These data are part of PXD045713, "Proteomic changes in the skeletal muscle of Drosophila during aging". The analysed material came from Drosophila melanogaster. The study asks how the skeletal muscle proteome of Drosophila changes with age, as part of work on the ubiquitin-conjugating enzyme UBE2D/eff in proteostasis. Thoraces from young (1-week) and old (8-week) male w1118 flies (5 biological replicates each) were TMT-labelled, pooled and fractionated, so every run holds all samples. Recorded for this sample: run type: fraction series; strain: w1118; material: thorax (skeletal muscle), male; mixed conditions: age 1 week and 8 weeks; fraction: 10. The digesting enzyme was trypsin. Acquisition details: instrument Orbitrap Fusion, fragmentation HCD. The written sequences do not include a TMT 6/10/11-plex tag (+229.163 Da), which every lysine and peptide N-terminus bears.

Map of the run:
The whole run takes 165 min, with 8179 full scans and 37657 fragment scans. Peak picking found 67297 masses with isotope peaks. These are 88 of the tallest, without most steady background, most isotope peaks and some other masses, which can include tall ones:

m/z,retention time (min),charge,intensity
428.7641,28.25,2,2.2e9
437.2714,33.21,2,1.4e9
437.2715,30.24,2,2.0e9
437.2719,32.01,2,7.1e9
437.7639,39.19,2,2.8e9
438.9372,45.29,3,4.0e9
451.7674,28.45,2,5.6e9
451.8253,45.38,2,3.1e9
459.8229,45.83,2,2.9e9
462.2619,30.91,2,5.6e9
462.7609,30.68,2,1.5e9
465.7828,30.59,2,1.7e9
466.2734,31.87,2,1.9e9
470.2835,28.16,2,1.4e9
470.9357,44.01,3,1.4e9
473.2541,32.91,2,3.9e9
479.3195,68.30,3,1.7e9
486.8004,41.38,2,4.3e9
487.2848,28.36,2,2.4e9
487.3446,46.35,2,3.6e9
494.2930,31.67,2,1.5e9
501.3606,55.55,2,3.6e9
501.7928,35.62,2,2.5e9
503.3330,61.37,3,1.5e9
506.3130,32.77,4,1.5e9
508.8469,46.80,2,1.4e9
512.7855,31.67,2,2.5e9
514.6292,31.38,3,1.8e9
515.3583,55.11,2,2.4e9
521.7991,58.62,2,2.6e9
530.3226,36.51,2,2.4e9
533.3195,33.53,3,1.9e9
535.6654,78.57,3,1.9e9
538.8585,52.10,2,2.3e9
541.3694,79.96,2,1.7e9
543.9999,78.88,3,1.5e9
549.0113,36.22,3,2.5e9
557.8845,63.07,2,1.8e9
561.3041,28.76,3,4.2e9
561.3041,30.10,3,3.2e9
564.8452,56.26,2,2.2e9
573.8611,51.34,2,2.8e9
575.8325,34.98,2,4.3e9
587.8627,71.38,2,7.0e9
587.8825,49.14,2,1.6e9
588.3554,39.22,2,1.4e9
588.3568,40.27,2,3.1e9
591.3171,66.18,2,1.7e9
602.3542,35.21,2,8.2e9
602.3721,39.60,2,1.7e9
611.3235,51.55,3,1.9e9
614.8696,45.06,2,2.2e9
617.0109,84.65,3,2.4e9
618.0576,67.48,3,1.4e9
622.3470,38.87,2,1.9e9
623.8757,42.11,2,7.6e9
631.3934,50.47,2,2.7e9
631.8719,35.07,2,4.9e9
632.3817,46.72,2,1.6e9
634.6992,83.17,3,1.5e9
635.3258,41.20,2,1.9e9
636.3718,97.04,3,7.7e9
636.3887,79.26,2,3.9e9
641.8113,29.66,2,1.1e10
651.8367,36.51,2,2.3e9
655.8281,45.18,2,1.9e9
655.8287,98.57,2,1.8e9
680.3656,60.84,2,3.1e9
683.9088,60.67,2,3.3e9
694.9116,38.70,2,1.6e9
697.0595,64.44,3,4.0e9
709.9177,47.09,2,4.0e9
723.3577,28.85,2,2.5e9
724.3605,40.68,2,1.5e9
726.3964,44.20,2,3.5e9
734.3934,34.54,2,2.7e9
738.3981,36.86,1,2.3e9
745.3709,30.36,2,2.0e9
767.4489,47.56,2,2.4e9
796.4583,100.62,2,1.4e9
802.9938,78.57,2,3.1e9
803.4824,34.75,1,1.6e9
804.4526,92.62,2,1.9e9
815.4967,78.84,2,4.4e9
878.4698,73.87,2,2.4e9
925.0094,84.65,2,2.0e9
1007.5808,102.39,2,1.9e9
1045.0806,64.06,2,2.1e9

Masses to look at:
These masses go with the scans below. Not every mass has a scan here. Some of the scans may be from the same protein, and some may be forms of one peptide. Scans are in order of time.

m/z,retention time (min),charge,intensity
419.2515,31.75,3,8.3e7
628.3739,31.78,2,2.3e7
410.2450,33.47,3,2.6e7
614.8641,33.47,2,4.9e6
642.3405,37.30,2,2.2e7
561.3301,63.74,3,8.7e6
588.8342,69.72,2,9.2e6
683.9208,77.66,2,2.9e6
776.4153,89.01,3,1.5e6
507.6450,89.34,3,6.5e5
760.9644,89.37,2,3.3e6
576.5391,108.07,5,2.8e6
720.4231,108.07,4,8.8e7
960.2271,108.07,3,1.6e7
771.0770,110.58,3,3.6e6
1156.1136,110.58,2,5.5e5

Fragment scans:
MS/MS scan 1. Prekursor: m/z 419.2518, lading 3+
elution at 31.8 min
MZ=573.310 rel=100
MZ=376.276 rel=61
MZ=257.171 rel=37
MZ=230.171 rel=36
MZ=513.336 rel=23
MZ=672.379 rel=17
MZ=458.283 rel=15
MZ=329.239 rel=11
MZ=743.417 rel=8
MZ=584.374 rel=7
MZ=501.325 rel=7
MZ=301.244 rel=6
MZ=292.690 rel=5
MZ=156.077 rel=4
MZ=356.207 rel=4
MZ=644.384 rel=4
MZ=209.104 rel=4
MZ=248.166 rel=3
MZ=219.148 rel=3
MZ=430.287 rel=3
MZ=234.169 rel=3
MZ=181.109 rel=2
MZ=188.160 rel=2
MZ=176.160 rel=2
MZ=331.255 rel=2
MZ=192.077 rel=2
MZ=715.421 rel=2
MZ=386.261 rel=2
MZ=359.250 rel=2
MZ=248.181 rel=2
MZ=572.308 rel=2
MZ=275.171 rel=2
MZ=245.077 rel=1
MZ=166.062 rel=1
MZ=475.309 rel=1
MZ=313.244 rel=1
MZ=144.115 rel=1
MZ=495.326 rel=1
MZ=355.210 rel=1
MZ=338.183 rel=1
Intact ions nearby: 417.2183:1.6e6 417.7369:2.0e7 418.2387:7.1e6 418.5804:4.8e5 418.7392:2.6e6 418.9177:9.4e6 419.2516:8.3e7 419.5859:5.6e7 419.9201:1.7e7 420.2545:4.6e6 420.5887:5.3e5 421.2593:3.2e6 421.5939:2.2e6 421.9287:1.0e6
Assigned peaks:
ion	m/z
y1	376.28
y2	513.34
y2++	257.17
y3	584.37
y3++	292.69
b1	329.24
b2	458.28
b3	573.31
b4	672.38
b5	743.42
y1-NH3	359.25
y2-H2O	495.33
a1	301.24
a2	430.29
a4	644.38
a5	715.42
int AH-CO	181.11
int AH	209.10
int ED	245.08
whole tag	230.17
Sequences that fit:
#1 VEDVAHK (almost certain)
Source protein: GH20802p (Dmel\CG2233, Q9W3L4)

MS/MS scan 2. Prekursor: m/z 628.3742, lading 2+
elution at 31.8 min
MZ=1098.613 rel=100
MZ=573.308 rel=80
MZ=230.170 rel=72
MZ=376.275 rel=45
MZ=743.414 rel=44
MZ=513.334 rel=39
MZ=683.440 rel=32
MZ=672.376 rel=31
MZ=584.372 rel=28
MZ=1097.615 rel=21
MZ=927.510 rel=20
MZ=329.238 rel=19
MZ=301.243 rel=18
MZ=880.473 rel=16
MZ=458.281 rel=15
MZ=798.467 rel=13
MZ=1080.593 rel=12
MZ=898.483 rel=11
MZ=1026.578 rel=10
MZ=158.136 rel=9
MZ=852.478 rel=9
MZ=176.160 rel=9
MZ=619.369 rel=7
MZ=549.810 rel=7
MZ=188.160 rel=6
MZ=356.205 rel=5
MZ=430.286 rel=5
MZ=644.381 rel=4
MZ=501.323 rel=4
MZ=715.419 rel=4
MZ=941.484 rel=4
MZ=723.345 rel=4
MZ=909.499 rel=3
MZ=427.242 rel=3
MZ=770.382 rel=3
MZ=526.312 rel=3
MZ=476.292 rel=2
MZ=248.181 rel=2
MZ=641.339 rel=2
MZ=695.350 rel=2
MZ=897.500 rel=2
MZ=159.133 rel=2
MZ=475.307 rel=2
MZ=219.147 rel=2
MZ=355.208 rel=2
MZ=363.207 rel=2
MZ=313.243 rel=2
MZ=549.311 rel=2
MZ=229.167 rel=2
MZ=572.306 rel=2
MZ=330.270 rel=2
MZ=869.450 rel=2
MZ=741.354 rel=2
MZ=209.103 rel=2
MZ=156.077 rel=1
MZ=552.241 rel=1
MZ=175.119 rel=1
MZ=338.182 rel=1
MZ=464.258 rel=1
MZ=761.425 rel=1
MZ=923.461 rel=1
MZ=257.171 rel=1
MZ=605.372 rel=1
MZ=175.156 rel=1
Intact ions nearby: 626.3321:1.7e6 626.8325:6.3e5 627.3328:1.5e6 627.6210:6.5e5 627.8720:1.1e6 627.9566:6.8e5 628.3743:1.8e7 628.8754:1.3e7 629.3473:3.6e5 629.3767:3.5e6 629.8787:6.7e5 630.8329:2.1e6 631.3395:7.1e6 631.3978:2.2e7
Same neutral mass as scan 1, in a different charge state and at about the same time. Recurring here: scan 1's b1, b2, b3, b4, b5, y1, y2 and y3.
Assigned peaks:
ion	m/z
y1	376.28
y2	513.33
y3	584.37
y4	683.44
y5	798.47
y6	927.51
y6++	464.26
b1	329.24
b2	458.28
b3	573.31
b4	672.38
b5	743.41
b6	880.47
y6-H2O	909.50
a1	301.24
a2	430.29
a4	644.38
a5	715.42
a6	852.48
precursor-H2O++	619.37
int AH	209.10
whole tag	230.17
Sequences that fit:
#1 VEDVAHK (almost certain)
Source protein: GH20802p (Dmel\CG2233, Q9W3L4)

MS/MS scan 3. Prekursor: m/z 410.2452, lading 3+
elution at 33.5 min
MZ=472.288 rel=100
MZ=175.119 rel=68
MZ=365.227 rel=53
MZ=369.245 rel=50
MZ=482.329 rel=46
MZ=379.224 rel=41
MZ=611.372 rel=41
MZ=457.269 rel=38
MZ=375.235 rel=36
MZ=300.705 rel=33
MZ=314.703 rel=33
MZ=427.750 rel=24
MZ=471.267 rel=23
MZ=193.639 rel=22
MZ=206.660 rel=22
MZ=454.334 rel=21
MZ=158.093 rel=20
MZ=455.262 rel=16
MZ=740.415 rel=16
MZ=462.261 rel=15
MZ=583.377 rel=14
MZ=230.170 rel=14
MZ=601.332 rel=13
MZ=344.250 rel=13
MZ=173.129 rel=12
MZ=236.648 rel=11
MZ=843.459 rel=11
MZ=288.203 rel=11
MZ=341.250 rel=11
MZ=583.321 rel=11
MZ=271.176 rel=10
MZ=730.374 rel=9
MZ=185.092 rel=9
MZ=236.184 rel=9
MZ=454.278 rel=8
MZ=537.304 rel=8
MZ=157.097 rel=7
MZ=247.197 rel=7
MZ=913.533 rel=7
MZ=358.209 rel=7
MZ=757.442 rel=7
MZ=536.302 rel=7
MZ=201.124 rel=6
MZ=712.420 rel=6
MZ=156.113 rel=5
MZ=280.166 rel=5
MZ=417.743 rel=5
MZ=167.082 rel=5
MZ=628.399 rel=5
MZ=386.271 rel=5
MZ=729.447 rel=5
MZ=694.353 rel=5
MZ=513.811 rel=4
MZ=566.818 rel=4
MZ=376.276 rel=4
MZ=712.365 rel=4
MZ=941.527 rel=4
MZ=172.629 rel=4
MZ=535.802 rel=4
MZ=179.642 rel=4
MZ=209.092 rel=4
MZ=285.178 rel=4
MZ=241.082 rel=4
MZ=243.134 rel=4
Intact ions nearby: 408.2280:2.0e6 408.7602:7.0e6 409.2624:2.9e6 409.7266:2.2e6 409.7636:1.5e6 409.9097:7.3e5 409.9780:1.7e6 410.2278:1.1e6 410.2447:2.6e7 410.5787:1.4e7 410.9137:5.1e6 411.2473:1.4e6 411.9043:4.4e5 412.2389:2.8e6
Assigned peaks:
ion	m/z
y1	175.12
y2	288.20
y3	375.24
y4	472.29
y4++	236.65
y5	601.33
y6	730.37
y7	843.46
b1	386.27
b1++	193.64
b3	628.40
b3++	314.70
b4	757.44
b4++	379.22
b5++	427.75
b6	941.53
b6++	471.27
y1-NH3	158.09
y2-NH3	271.18
y3-NH3	358.21
y4-H2O	454.28
y4-NH3	455.26
y5-H2O	583.32
y6-H2O	712.37
b2-NH3	482.33
b3-NH3	611.37
b4-NH3	740.42
b6-H2O++	462.26
a4	729.45
a6	913.53
int PS-CO	157.10
int PS-H2O	167.08
int SL-CO	173.13
int PS	185.09
int SL	201.12
int LE	243.13
whole tag	230.17
Sequences that fit:
#1 RLEEPSLR (almost certain)
Source protein: dynamin GTPase (Drp1, Q8IHG0)

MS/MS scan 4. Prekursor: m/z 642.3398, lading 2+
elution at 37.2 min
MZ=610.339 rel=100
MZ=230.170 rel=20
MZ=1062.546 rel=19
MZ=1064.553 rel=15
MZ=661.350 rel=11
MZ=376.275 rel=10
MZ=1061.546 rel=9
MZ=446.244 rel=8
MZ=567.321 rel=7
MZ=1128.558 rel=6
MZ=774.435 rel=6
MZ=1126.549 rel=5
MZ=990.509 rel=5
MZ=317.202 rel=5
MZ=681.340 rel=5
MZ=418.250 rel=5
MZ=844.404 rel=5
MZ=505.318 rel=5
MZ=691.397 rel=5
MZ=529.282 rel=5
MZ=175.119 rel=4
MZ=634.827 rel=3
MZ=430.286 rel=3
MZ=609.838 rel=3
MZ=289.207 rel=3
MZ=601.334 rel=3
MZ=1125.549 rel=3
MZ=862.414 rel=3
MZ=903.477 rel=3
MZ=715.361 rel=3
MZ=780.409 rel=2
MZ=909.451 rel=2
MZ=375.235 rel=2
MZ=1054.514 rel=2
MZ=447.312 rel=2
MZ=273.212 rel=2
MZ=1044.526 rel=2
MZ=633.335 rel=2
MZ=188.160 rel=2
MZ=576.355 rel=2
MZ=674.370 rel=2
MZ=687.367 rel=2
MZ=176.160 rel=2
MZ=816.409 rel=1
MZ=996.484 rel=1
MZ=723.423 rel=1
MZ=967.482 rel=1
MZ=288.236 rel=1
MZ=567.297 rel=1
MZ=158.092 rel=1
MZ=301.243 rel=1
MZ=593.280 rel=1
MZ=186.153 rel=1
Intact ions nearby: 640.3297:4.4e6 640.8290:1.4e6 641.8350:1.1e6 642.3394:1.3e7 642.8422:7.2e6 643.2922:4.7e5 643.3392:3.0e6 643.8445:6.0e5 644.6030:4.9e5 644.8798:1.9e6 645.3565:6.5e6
Assigned peaks:
ion	m/z
y1	175.12
y3	375.24
y8	967.48
b1	317.20
b3	567.30
b4	681.34
b5	780.41
b6	909.45
b7	996.48
y1-NH3	158.09
a1	289.21
precursor-H2O++	633.34
whole tag	230.17
Sequences that fit:
#1 SSYNVESLR (highly likely)
Source protein: GH27779p (CG15359, Q9VQ52)

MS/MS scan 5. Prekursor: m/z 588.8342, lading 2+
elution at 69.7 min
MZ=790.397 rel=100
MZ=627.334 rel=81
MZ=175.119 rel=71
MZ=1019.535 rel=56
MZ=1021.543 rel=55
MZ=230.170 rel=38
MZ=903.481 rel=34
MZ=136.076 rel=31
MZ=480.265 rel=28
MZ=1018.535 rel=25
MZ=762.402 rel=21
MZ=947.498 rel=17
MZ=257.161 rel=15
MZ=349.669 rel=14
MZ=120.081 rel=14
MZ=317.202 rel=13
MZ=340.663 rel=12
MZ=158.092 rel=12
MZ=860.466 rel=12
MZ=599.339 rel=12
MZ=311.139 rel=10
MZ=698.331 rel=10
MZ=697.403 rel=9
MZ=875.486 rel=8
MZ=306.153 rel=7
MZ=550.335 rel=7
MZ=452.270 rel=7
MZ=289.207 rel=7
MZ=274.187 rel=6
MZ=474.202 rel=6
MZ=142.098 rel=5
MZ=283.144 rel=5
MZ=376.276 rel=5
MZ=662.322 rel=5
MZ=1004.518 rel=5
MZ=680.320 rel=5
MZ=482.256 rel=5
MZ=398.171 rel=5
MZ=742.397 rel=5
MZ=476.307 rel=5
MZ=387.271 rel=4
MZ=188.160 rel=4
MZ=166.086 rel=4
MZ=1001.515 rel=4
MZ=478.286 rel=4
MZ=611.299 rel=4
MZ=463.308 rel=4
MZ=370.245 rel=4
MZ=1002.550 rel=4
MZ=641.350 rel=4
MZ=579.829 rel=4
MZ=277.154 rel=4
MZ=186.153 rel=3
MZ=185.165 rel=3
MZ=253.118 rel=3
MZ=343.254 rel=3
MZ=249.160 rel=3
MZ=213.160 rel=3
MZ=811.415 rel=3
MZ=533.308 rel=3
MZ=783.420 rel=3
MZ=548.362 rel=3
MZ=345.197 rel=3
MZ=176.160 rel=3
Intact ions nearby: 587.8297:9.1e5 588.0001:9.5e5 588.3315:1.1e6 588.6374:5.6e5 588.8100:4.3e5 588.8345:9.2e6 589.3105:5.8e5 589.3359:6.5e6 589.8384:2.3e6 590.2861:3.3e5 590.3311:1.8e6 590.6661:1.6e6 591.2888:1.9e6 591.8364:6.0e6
Assigned peaks:
ion	m/z
y1	175.12
y2	274.19
y3	387.27
y4	550.34
y5	697.40
y6	860.47
b1	317.20
b2	480.27
b3	627.33
b4	790.40
b5	903.48
b6	1002.55
y1-NH3	158.09
y2-NH3	257.16
y3-NH3	370.25
y4-NH3	533.31
a1	289.21
a2	452.27
a3	599.34
a4	762.40
a5	875.49
precursor-H2O++	579.83
int IV-CO	185.17
int IV	213.16
int YI-CO	249.16
int YI	277.15
int YF-CO	283.14
int YF	311.14
int YFY	474.20
imm. F	120.08
imm. Y	136.08
whole tag	230.17
Sequences that fit:
#1 SYFYIVR (almost certain)
Source protein: dynamin GTPase (Drp1, Q8IHG0)

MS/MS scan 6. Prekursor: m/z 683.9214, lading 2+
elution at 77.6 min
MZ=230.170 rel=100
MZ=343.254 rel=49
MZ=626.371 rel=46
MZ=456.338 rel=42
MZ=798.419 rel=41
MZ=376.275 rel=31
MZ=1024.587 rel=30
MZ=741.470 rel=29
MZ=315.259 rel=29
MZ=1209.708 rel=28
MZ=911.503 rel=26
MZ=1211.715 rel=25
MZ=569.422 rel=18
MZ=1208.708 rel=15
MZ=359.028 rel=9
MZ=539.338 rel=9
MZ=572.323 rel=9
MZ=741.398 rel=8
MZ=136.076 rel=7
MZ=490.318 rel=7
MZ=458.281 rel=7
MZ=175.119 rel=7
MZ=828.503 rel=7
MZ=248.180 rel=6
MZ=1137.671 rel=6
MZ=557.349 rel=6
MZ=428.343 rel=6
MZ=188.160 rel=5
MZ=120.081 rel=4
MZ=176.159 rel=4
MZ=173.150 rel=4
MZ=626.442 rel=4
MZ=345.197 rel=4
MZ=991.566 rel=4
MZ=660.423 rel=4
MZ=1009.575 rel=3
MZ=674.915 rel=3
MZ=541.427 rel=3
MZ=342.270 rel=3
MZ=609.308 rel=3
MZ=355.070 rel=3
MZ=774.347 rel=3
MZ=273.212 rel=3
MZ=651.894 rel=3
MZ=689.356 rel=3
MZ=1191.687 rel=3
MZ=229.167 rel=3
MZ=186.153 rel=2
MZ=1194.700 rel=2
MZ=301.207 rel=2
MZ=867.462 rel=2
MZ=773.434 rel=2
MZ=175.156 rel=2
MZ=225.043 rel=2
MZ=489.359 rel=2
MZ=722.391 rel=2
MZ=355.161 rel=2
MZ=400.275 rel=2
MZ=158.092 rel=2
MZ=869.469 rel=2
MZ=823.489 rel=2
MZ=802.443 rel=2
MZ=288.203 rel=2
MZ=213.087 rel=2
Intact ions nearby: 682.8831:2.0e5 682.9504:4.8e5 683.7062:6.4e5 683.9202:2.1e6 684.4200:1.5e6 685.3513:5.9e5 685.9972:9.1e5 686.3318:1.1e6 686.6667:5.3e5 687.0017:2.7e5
Assigned peaks:
ion	m/z
y1	376.28
y2	539.34
y3	626.37
y4	741.40
y5	798.42
y6	911.50
y7	1024.59
b1	343.25
b2	456.34
b3	569.42
b4	626.44
b5	741.47
b6	828.50
b7	991.57
a1	315.26
a2	428.34
a3	541.43
precursor-H2O++	674.92
imm. Y	136.08
whole tag	230.17
Sequences that fit:
#1 ILLGDSYK (almost certain)
Source protein: Replication factor C subunit 2 (RfC4, P53034)

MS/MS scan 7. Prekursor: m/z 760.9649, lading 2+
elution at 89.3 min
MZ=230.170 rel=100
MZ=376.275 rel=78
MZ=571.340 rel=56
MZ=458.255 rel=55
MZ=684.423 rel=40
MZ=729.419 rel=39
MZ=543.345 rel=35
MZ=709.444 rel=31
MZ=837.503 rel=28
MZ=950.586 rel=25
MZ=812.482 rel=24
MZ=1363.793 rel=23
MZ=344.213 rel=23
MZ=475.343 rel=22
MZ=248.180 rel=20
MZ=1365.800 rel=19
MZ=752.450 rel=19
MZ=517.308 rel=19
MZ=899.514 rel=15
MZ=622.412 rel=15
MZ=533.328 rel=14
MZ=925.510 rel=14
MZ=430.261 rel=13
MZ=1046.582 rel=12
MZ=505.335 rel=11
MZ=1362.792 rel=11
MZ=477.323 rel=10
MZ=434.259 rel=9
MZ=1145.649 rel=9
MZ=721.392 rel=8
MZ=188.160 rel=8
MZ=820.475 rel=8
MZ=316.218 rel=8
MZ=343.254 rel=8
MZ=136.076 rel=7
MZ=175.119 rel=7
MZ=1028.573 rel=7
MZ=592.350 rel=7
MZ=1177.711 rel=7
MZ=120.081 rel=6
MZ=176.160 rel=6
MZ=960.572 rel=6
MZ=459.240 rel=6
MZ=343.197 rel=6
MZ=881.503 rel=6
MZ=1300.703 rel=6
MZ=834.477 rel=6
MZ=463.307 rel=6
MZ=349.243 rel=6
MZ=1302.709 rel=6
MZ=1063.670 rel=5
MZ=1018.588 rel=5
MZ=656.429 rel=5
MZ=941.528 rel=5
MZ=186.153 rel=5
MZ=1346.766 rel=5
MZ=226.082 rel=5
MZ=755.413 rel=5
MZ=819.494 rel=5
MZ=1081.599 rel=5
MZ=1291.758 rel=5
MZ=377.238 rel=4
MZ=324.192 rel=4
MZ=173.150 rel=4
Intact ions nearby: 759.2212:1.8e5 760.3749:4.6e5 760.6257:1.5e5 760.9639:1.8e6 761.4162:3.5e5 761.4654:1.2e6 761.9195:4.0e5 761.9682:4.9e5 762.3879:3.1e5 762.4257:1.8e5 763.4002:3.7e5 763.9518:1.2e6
Assigned peaks:
ion	m/z
y1	376.28
y2	475.34
y3	622.41
y4	709.44
y5	837.50
y6	950.59
y7	1063.67
y8	1177.71
b1	344.21
b2	458.26
b3	571.34
b4	684.42
b5	812.48
b6	899.51
b7	1046.58
b8	1145.65
y5-H2O	819.49
y5-NH3	820.48
b6-H2O	881.50
b7-H2O	1028.57
a1	316.22
a2	430.26
a3	543.35
a4	656.43
a7	1018.59
precursor-NH3++	752.45
imm. F	120.08
whole tag	230.17
Sequences that fit:
#1 NNIIQSFVK (almost certain)
Source protein: Conserved oligomeric Golgi complex subunit 3 (Cog3, Q961G1)

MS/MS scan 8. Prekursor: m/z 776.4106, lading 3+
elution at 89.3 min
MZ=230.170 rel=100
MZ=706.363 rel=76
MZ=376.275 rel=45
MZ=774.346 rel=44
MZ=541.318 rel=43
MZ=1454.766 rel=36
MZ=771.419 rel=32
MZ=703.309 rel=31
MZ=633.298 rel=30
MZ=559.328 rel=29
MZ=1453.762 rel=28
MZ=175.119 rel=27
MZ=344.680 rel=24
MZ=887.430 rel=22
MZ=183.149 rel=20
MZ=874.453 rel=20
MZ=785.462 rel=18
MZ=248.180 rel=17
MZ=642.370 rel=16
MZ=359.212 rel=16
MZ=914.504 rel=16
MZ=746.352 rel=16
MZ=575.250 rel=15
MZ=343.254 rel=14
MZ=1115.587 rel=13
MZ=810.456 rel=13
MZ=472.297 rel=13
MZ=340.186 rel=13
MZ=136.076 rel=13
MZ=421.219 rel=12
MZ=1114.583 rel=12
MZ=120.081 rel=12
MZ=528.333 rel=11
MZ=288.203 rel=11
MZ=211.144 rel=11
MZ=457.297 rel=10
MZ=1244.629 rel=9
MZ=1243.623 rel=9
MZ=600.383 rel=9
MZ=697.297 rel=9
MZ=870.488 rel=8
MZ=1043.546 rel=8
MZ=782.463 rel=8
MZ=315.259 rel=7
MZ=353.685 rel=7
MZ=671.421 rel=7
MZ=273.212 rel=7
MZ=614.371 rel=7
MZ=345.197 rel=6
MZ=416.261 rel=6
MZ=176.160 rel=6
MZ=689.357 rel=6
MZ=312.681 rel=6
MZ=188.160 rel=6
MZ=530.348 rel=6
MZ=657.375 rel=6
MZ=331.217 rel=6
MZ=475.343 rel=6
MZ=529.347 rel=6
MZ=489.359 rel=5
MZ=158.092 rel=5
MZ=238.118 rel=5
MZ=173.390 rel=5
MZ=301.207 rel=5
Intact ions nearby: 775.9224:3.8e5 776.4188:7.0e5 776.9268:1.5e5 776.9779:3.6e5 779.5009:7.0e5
Assigned peaks:
ion	m/z
y1	175.12
y2	288.20
y3	416.26
y4	529.35
y5	600.38
y6	671.42
y7	785.46
y8	914.50
y9	1043.55
y10	1114.58
y11	1243.62
y13	1453.76
b1	359.21
b2	472.30
b3	559.33
b4	706.36
b6	874.45
y1-NH3	158.09
b3-H2O	541.32
b6-CH4SO	810.46
a1	331.22
int PLE	340.19
whole tag	230.17
y10 M+1	1115.59
y11 M+1	1244.63
y13 M+1	1454.77
Sequences that fit:
#1 ELSM(+15.99)PAPLEAEENAALQLR (almost certain)
Source protein: Cilia- and flagella-associated protein 36 (Dmel\CG14367, Q9VFS4)

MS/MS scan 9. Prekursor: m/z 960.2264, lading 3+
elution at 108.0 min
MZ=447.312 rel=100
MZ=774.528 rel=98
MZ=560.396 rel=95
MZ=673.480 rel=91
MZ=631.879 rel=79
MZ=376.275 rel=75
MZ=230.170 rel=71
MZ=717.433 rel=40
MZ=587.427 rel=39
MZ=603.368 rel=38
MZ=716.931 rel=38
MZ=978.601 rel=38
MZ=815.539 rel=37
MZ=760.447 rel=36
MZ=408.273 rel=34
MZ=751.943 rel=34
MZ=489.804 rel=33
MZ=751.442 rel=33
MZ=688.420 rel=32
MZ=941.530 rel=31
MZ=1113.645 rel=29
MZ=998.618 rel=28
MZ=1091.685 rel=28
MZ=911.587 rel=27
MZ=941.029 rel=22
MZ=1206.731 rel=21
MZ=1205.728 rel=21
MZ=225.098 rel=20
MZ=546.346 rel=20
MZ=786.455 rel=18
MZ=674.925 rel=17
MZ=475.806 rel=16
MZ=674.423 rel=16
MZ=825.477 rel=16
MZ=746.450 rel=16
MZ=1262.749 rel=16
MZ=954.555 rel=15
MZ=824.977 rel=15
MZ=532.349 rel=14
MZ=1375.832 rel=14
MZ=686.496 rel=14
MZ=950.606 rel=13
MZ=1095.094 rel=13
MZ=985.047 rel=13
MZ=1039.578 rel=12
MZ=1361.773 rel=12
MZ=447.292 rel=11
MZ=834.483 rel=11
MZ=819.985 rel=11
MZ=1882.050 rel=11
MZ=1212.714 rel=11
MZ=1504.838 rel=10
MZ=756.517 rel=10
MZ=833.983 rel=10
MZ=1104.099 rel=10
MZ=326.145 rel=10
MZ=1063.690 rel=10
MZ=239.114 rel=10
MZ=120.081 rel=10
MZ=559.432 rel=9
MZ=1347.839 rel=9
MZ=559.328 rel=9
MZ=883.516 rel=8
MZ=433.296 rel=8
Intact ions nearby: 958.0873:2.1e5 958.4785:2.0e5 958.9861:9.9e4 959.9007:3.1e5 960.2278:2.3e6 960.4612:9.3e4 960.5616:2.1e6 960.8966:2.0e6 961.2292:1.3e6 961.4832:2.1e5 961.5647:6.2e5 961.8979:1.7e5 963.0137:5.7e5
Assigned peaks:
ion	m/z
y1	376.28
y2	447.31
y3	560.40
y4	673.48
y5	774.53
y6	911.59
y7	998.62
y8	1113.65
y9	1212.71
b1	587.43
b2	686.50
b3	815.54
b3++	408.27
b4	978.60
b4++	489.80
b5	1091.69
b5++	546.35
b6	1205.73
b6++	603.37
b7	1262.75
b7++	631.88
b8	1375.83
b8++	688.42
b9++	716.93
b10++	760.45
b11++	833.98
b12++	883.52
b13++	941.03
y5-H2O	756.52
y6-H2O++	447.29
b10-H2O++	751.44
b11-H2O++	824.98
b16-NH3++	1095.09
a1	559.43
a4	950.61
a5	1063.69
a8	1347.84
precursor-NH3+++	954.56
int SH	225.10
int HT	239.11
int SHT	326.15
imm. F	120.08
whole tag	230.17
b9++ M+1	717.43
b10-H2O++ M+1	751.94
b11-H2O++ M+1	825.48
b11++ M+1	834.48
b13++ M+1	941.53
b6 M+1	1206.73
Sequences that fit:
#1 KVEYINGLGSFVDSHTLLAK (almost certain)
Source protein: Thioredoxin reductase 1, mitochondrial (Trxr1, P91938)

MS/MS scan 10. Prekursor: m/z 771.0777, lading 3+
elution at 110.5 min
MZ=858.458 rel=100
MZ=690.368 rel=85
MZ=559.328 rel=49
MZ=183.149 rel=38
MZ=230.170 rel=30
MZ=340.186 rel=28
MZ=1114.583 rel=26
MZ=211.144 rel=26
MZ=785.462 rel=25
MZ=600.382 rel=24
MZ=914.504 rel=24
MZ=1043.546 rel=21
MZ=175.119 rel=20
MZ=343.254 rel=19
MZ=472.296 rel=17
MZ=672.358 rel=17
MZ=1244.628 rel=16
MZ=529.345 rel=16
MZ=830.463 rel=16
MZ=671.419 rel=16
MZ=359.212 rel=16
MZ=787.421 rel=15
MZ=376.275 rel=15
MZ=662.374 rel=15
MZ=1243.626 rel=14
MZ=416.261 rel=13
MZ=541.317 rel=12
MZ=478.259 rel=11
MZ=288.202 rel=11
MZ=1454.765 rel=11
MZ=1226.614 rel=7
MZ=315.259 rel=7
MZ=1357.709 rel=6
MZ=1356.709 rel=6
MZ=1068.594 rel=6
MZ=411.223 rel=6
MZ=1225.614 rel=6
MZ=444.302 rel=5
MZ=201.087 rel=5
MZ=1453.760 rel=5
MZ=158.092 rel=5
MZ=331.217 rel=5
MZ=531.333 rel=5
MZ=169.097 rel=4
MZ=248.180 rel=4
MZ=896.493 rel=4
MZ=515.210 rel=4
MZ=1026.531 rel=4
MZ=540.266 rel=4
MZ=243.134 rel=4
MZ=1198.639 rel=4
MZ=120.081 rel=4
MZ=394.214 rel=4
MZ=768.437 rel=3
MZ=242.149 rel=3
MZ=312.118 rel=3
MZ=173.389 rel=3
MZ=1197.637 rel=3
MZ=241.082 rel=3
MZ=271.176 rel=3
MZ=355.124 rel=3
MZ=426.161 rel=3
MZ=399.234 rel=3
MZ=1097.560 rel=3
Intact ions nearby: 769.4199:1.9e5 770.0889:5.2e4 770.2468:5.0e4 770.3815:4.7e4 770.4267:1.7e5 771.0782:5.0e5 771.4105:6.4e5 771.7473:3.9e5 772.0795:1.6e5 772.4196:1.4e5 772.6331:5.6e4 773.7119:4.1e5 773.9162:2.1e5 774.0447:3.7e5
Compared with scan 8, this peptide measures about 16.00 Da lighter. Recurring here: that scan's y5, y6, y7, y8, y9, y10, y11 and y13. Shifted by that mass: scan 8's b4 to 690.37, b6 to 858.46.
Assigned peaks:
ion	m/z
y1	175.12
y2	288.20
y3	416.26
y4	529.35
y5	600.38
y6	671.42
y7	785.46
y8	914.50
y9	1043.55
y10	1114.58
y11	1243.63
y12	1356.71
y13	1453.76
b1	359.21
b2	472.30
b3	559.33
b4	690.37
b5	787.42
b6	858.46
b8	1068.59
b9	1197.64
y1-NH3	158.09
y2-NH3	271.18
y3-NH3	399.23
y7-NH3	768.44
y8-H2O	896.49
y10-NH3	1097.56
y11-H2O	1225.61
b3-H2O	541.32
b4-H2O	672.36
a1	331.22
a2	444.30
a3	531.33
a4	662.37
a6	830.46
int PA	169.10
int PL-CO	183.15
int EA	201.09
int PL	211.14
int LQ	242.15
int LE	243.13
int PLE	340.19
int APLE	411.22
int PLEAE	540.27
whole tag	230.17
b9 M+1	1198.64
y11-H2O M+1	1226.61
y11 M+1	1244.63
y12 M+1	1357.71
Sequences that fit:
#1 ELSMPAPLEAEENAALQLR (almost certain)
Source protein: Cilia- and flagella-associated protein 36 (Dmel\CG14367, Q9VFS4)

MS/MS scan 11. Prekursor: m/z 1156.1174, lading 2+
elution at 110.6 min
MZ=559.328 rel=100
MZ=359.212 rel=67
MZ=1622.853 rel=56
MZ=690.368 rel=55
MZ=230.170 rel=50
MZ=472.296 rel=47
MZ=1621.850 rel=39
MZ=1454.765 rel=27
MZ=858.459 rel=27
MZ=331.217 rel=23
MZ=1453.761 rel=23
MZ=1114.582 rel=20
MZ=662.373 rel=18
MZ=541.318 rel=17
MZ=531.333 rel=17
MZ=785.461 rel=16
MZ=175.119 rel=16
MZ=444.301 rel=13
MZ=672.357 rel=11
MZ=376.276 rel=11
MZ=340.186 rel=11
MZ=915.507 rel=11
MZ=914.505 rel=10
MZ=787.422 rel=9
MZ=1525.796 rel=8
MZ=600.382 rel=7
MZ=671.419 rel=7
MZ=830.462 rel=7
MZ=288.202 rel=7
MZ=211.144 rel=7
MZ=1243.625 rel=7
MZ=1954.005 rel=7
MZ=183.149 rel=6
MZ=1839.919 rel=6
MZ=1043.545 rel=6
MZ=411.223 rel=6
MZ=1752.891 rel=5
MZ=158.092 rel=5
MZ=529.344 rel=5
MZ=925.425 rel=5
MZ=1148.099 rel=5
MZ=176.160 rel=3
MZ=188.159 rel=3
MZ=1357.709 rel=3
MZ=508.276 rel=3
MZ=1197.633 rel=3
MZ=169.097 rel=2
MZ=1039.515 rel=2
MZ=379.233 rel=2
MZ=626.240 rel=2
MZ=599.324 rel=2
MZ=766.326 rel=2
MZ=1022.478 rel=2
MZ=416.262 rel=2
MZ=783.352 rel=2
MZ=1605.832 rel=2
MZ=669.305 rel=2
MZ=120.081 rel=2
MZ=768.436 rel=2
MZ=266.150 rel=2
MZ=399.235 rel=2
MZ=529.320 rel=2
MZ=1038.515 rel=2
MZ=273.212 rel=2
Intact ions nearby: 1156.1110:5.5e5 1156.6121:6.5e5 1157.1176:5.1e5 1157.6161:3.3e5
The same neutral mass as scan 10, at another charge and at about the same time. The peaks in common include scan 10's y5, y6, y7, y8, y9, y10, y11 and y13.
Assigned peaks:
ion	m/z
y1	175.12
y2	288.20
y3	416.26
y4	529.34
y5	600.38
y6	671.42
y7	785.46
y8	914.51
y9	1043.55
y10	1114.58
y11	1243.63
y13	1453.76
y15	1621.85
y16	1752.89
y17	1839.92
b1	359.21
b2	472.30
b3	559.33
b4	690.37
b5	787.42
b6	858.46
b9	1197.63
y1-NH3	158.09
y3-NH3	399.24
y7-NH3	768.44
b3-H2O	541.32
b4-H2O	672.36
a1	331.22
a2	444.30
a3	531.33
a4	662.37
a6	830.46
int PA	169.10
int PL-CO	183.15
int PL	211.14
int PAP	266.15
int PLE	340.19
int PAPL	379.23
int APLE	411.22
int PAPLE	508.28
int PLEAEE	669.31
whole tag	230.17
y8 M+1	915.51
y13 M+1	1454.77
y15 M+1	1622.85
Sequences that fit:
#1 ELSMPAPLEAEENAALQLR (almost certain)
Source protein: Cilia- and flagella-associated protein 36 (Dmel\CG14367, Q9VFS4)

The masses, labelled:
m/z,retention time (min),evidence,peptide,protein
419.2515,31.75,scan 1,VEDVAHK,GH20802p (Q9W3L4)
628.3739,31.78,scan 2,VEDVAHK,GH20802p (Q9W3L4)
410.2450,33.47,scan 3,RLEEPSLR,Drp1
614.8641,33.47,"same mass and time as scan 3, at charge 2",RLEEPSLR,Drp1
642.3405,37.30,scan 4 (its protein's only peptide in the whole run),SSYNVESLR,GH27779p (Q9VQ52) (rests on one peptide)
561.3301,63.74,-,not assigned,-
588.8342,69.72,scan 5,SYFYIVR,Drp1
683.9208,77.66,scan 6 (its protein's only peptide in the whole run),ILLGDSYK,RfC4 (rests on one peptide)
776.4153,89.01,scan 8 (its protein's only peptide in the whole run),ELSM(+15.99)PAPLEAEENAALQLR,Cilia- and flagella-associated protein 36 (Q9VFS4) (rests on one peptide)
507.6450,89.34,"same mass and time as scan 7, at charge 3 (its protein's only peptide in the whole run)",NNIIQSFVK,Cog3 (rests on one peptide)
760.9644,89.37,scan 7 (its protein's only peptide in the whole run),NNIIQSFVK,Cog3 (rests on one peptide)
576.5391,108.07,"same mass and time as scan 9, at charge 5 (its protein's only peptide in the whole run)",KVEYINGLGSFVDSHTLLAK,Trxr1 (rests on one peptide)
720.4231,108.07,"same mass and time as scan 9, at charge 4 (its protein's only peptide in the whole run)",KVEYINGLGSFVDSHTLLAK,Trxr1 (rests on one peptide)
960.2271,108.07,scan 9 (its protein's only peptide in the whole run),KVEYINGLGSFVDSHTLLAK,Trxr1 (rests on one peptide)
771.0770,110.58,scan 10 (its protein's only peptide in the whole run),ELSMPAPLEAEENAALQLR,Cilia- and flagella-associated protein 36 (Q9VFS4) (rests on one peptide)
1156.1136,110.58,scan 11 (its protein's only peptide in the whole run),ELSMPAPLEAEENAALQLR,Cilia- and flagella-associated protein 36 (Q9VFS4) (rests on one peptide)

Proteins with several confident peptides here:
- Scans 3 and 5: 2 peptides of dynamin GTPase (Drp1, Q8IHG0). These scans cover residues 422-429 and 652-658 of its 735 residues.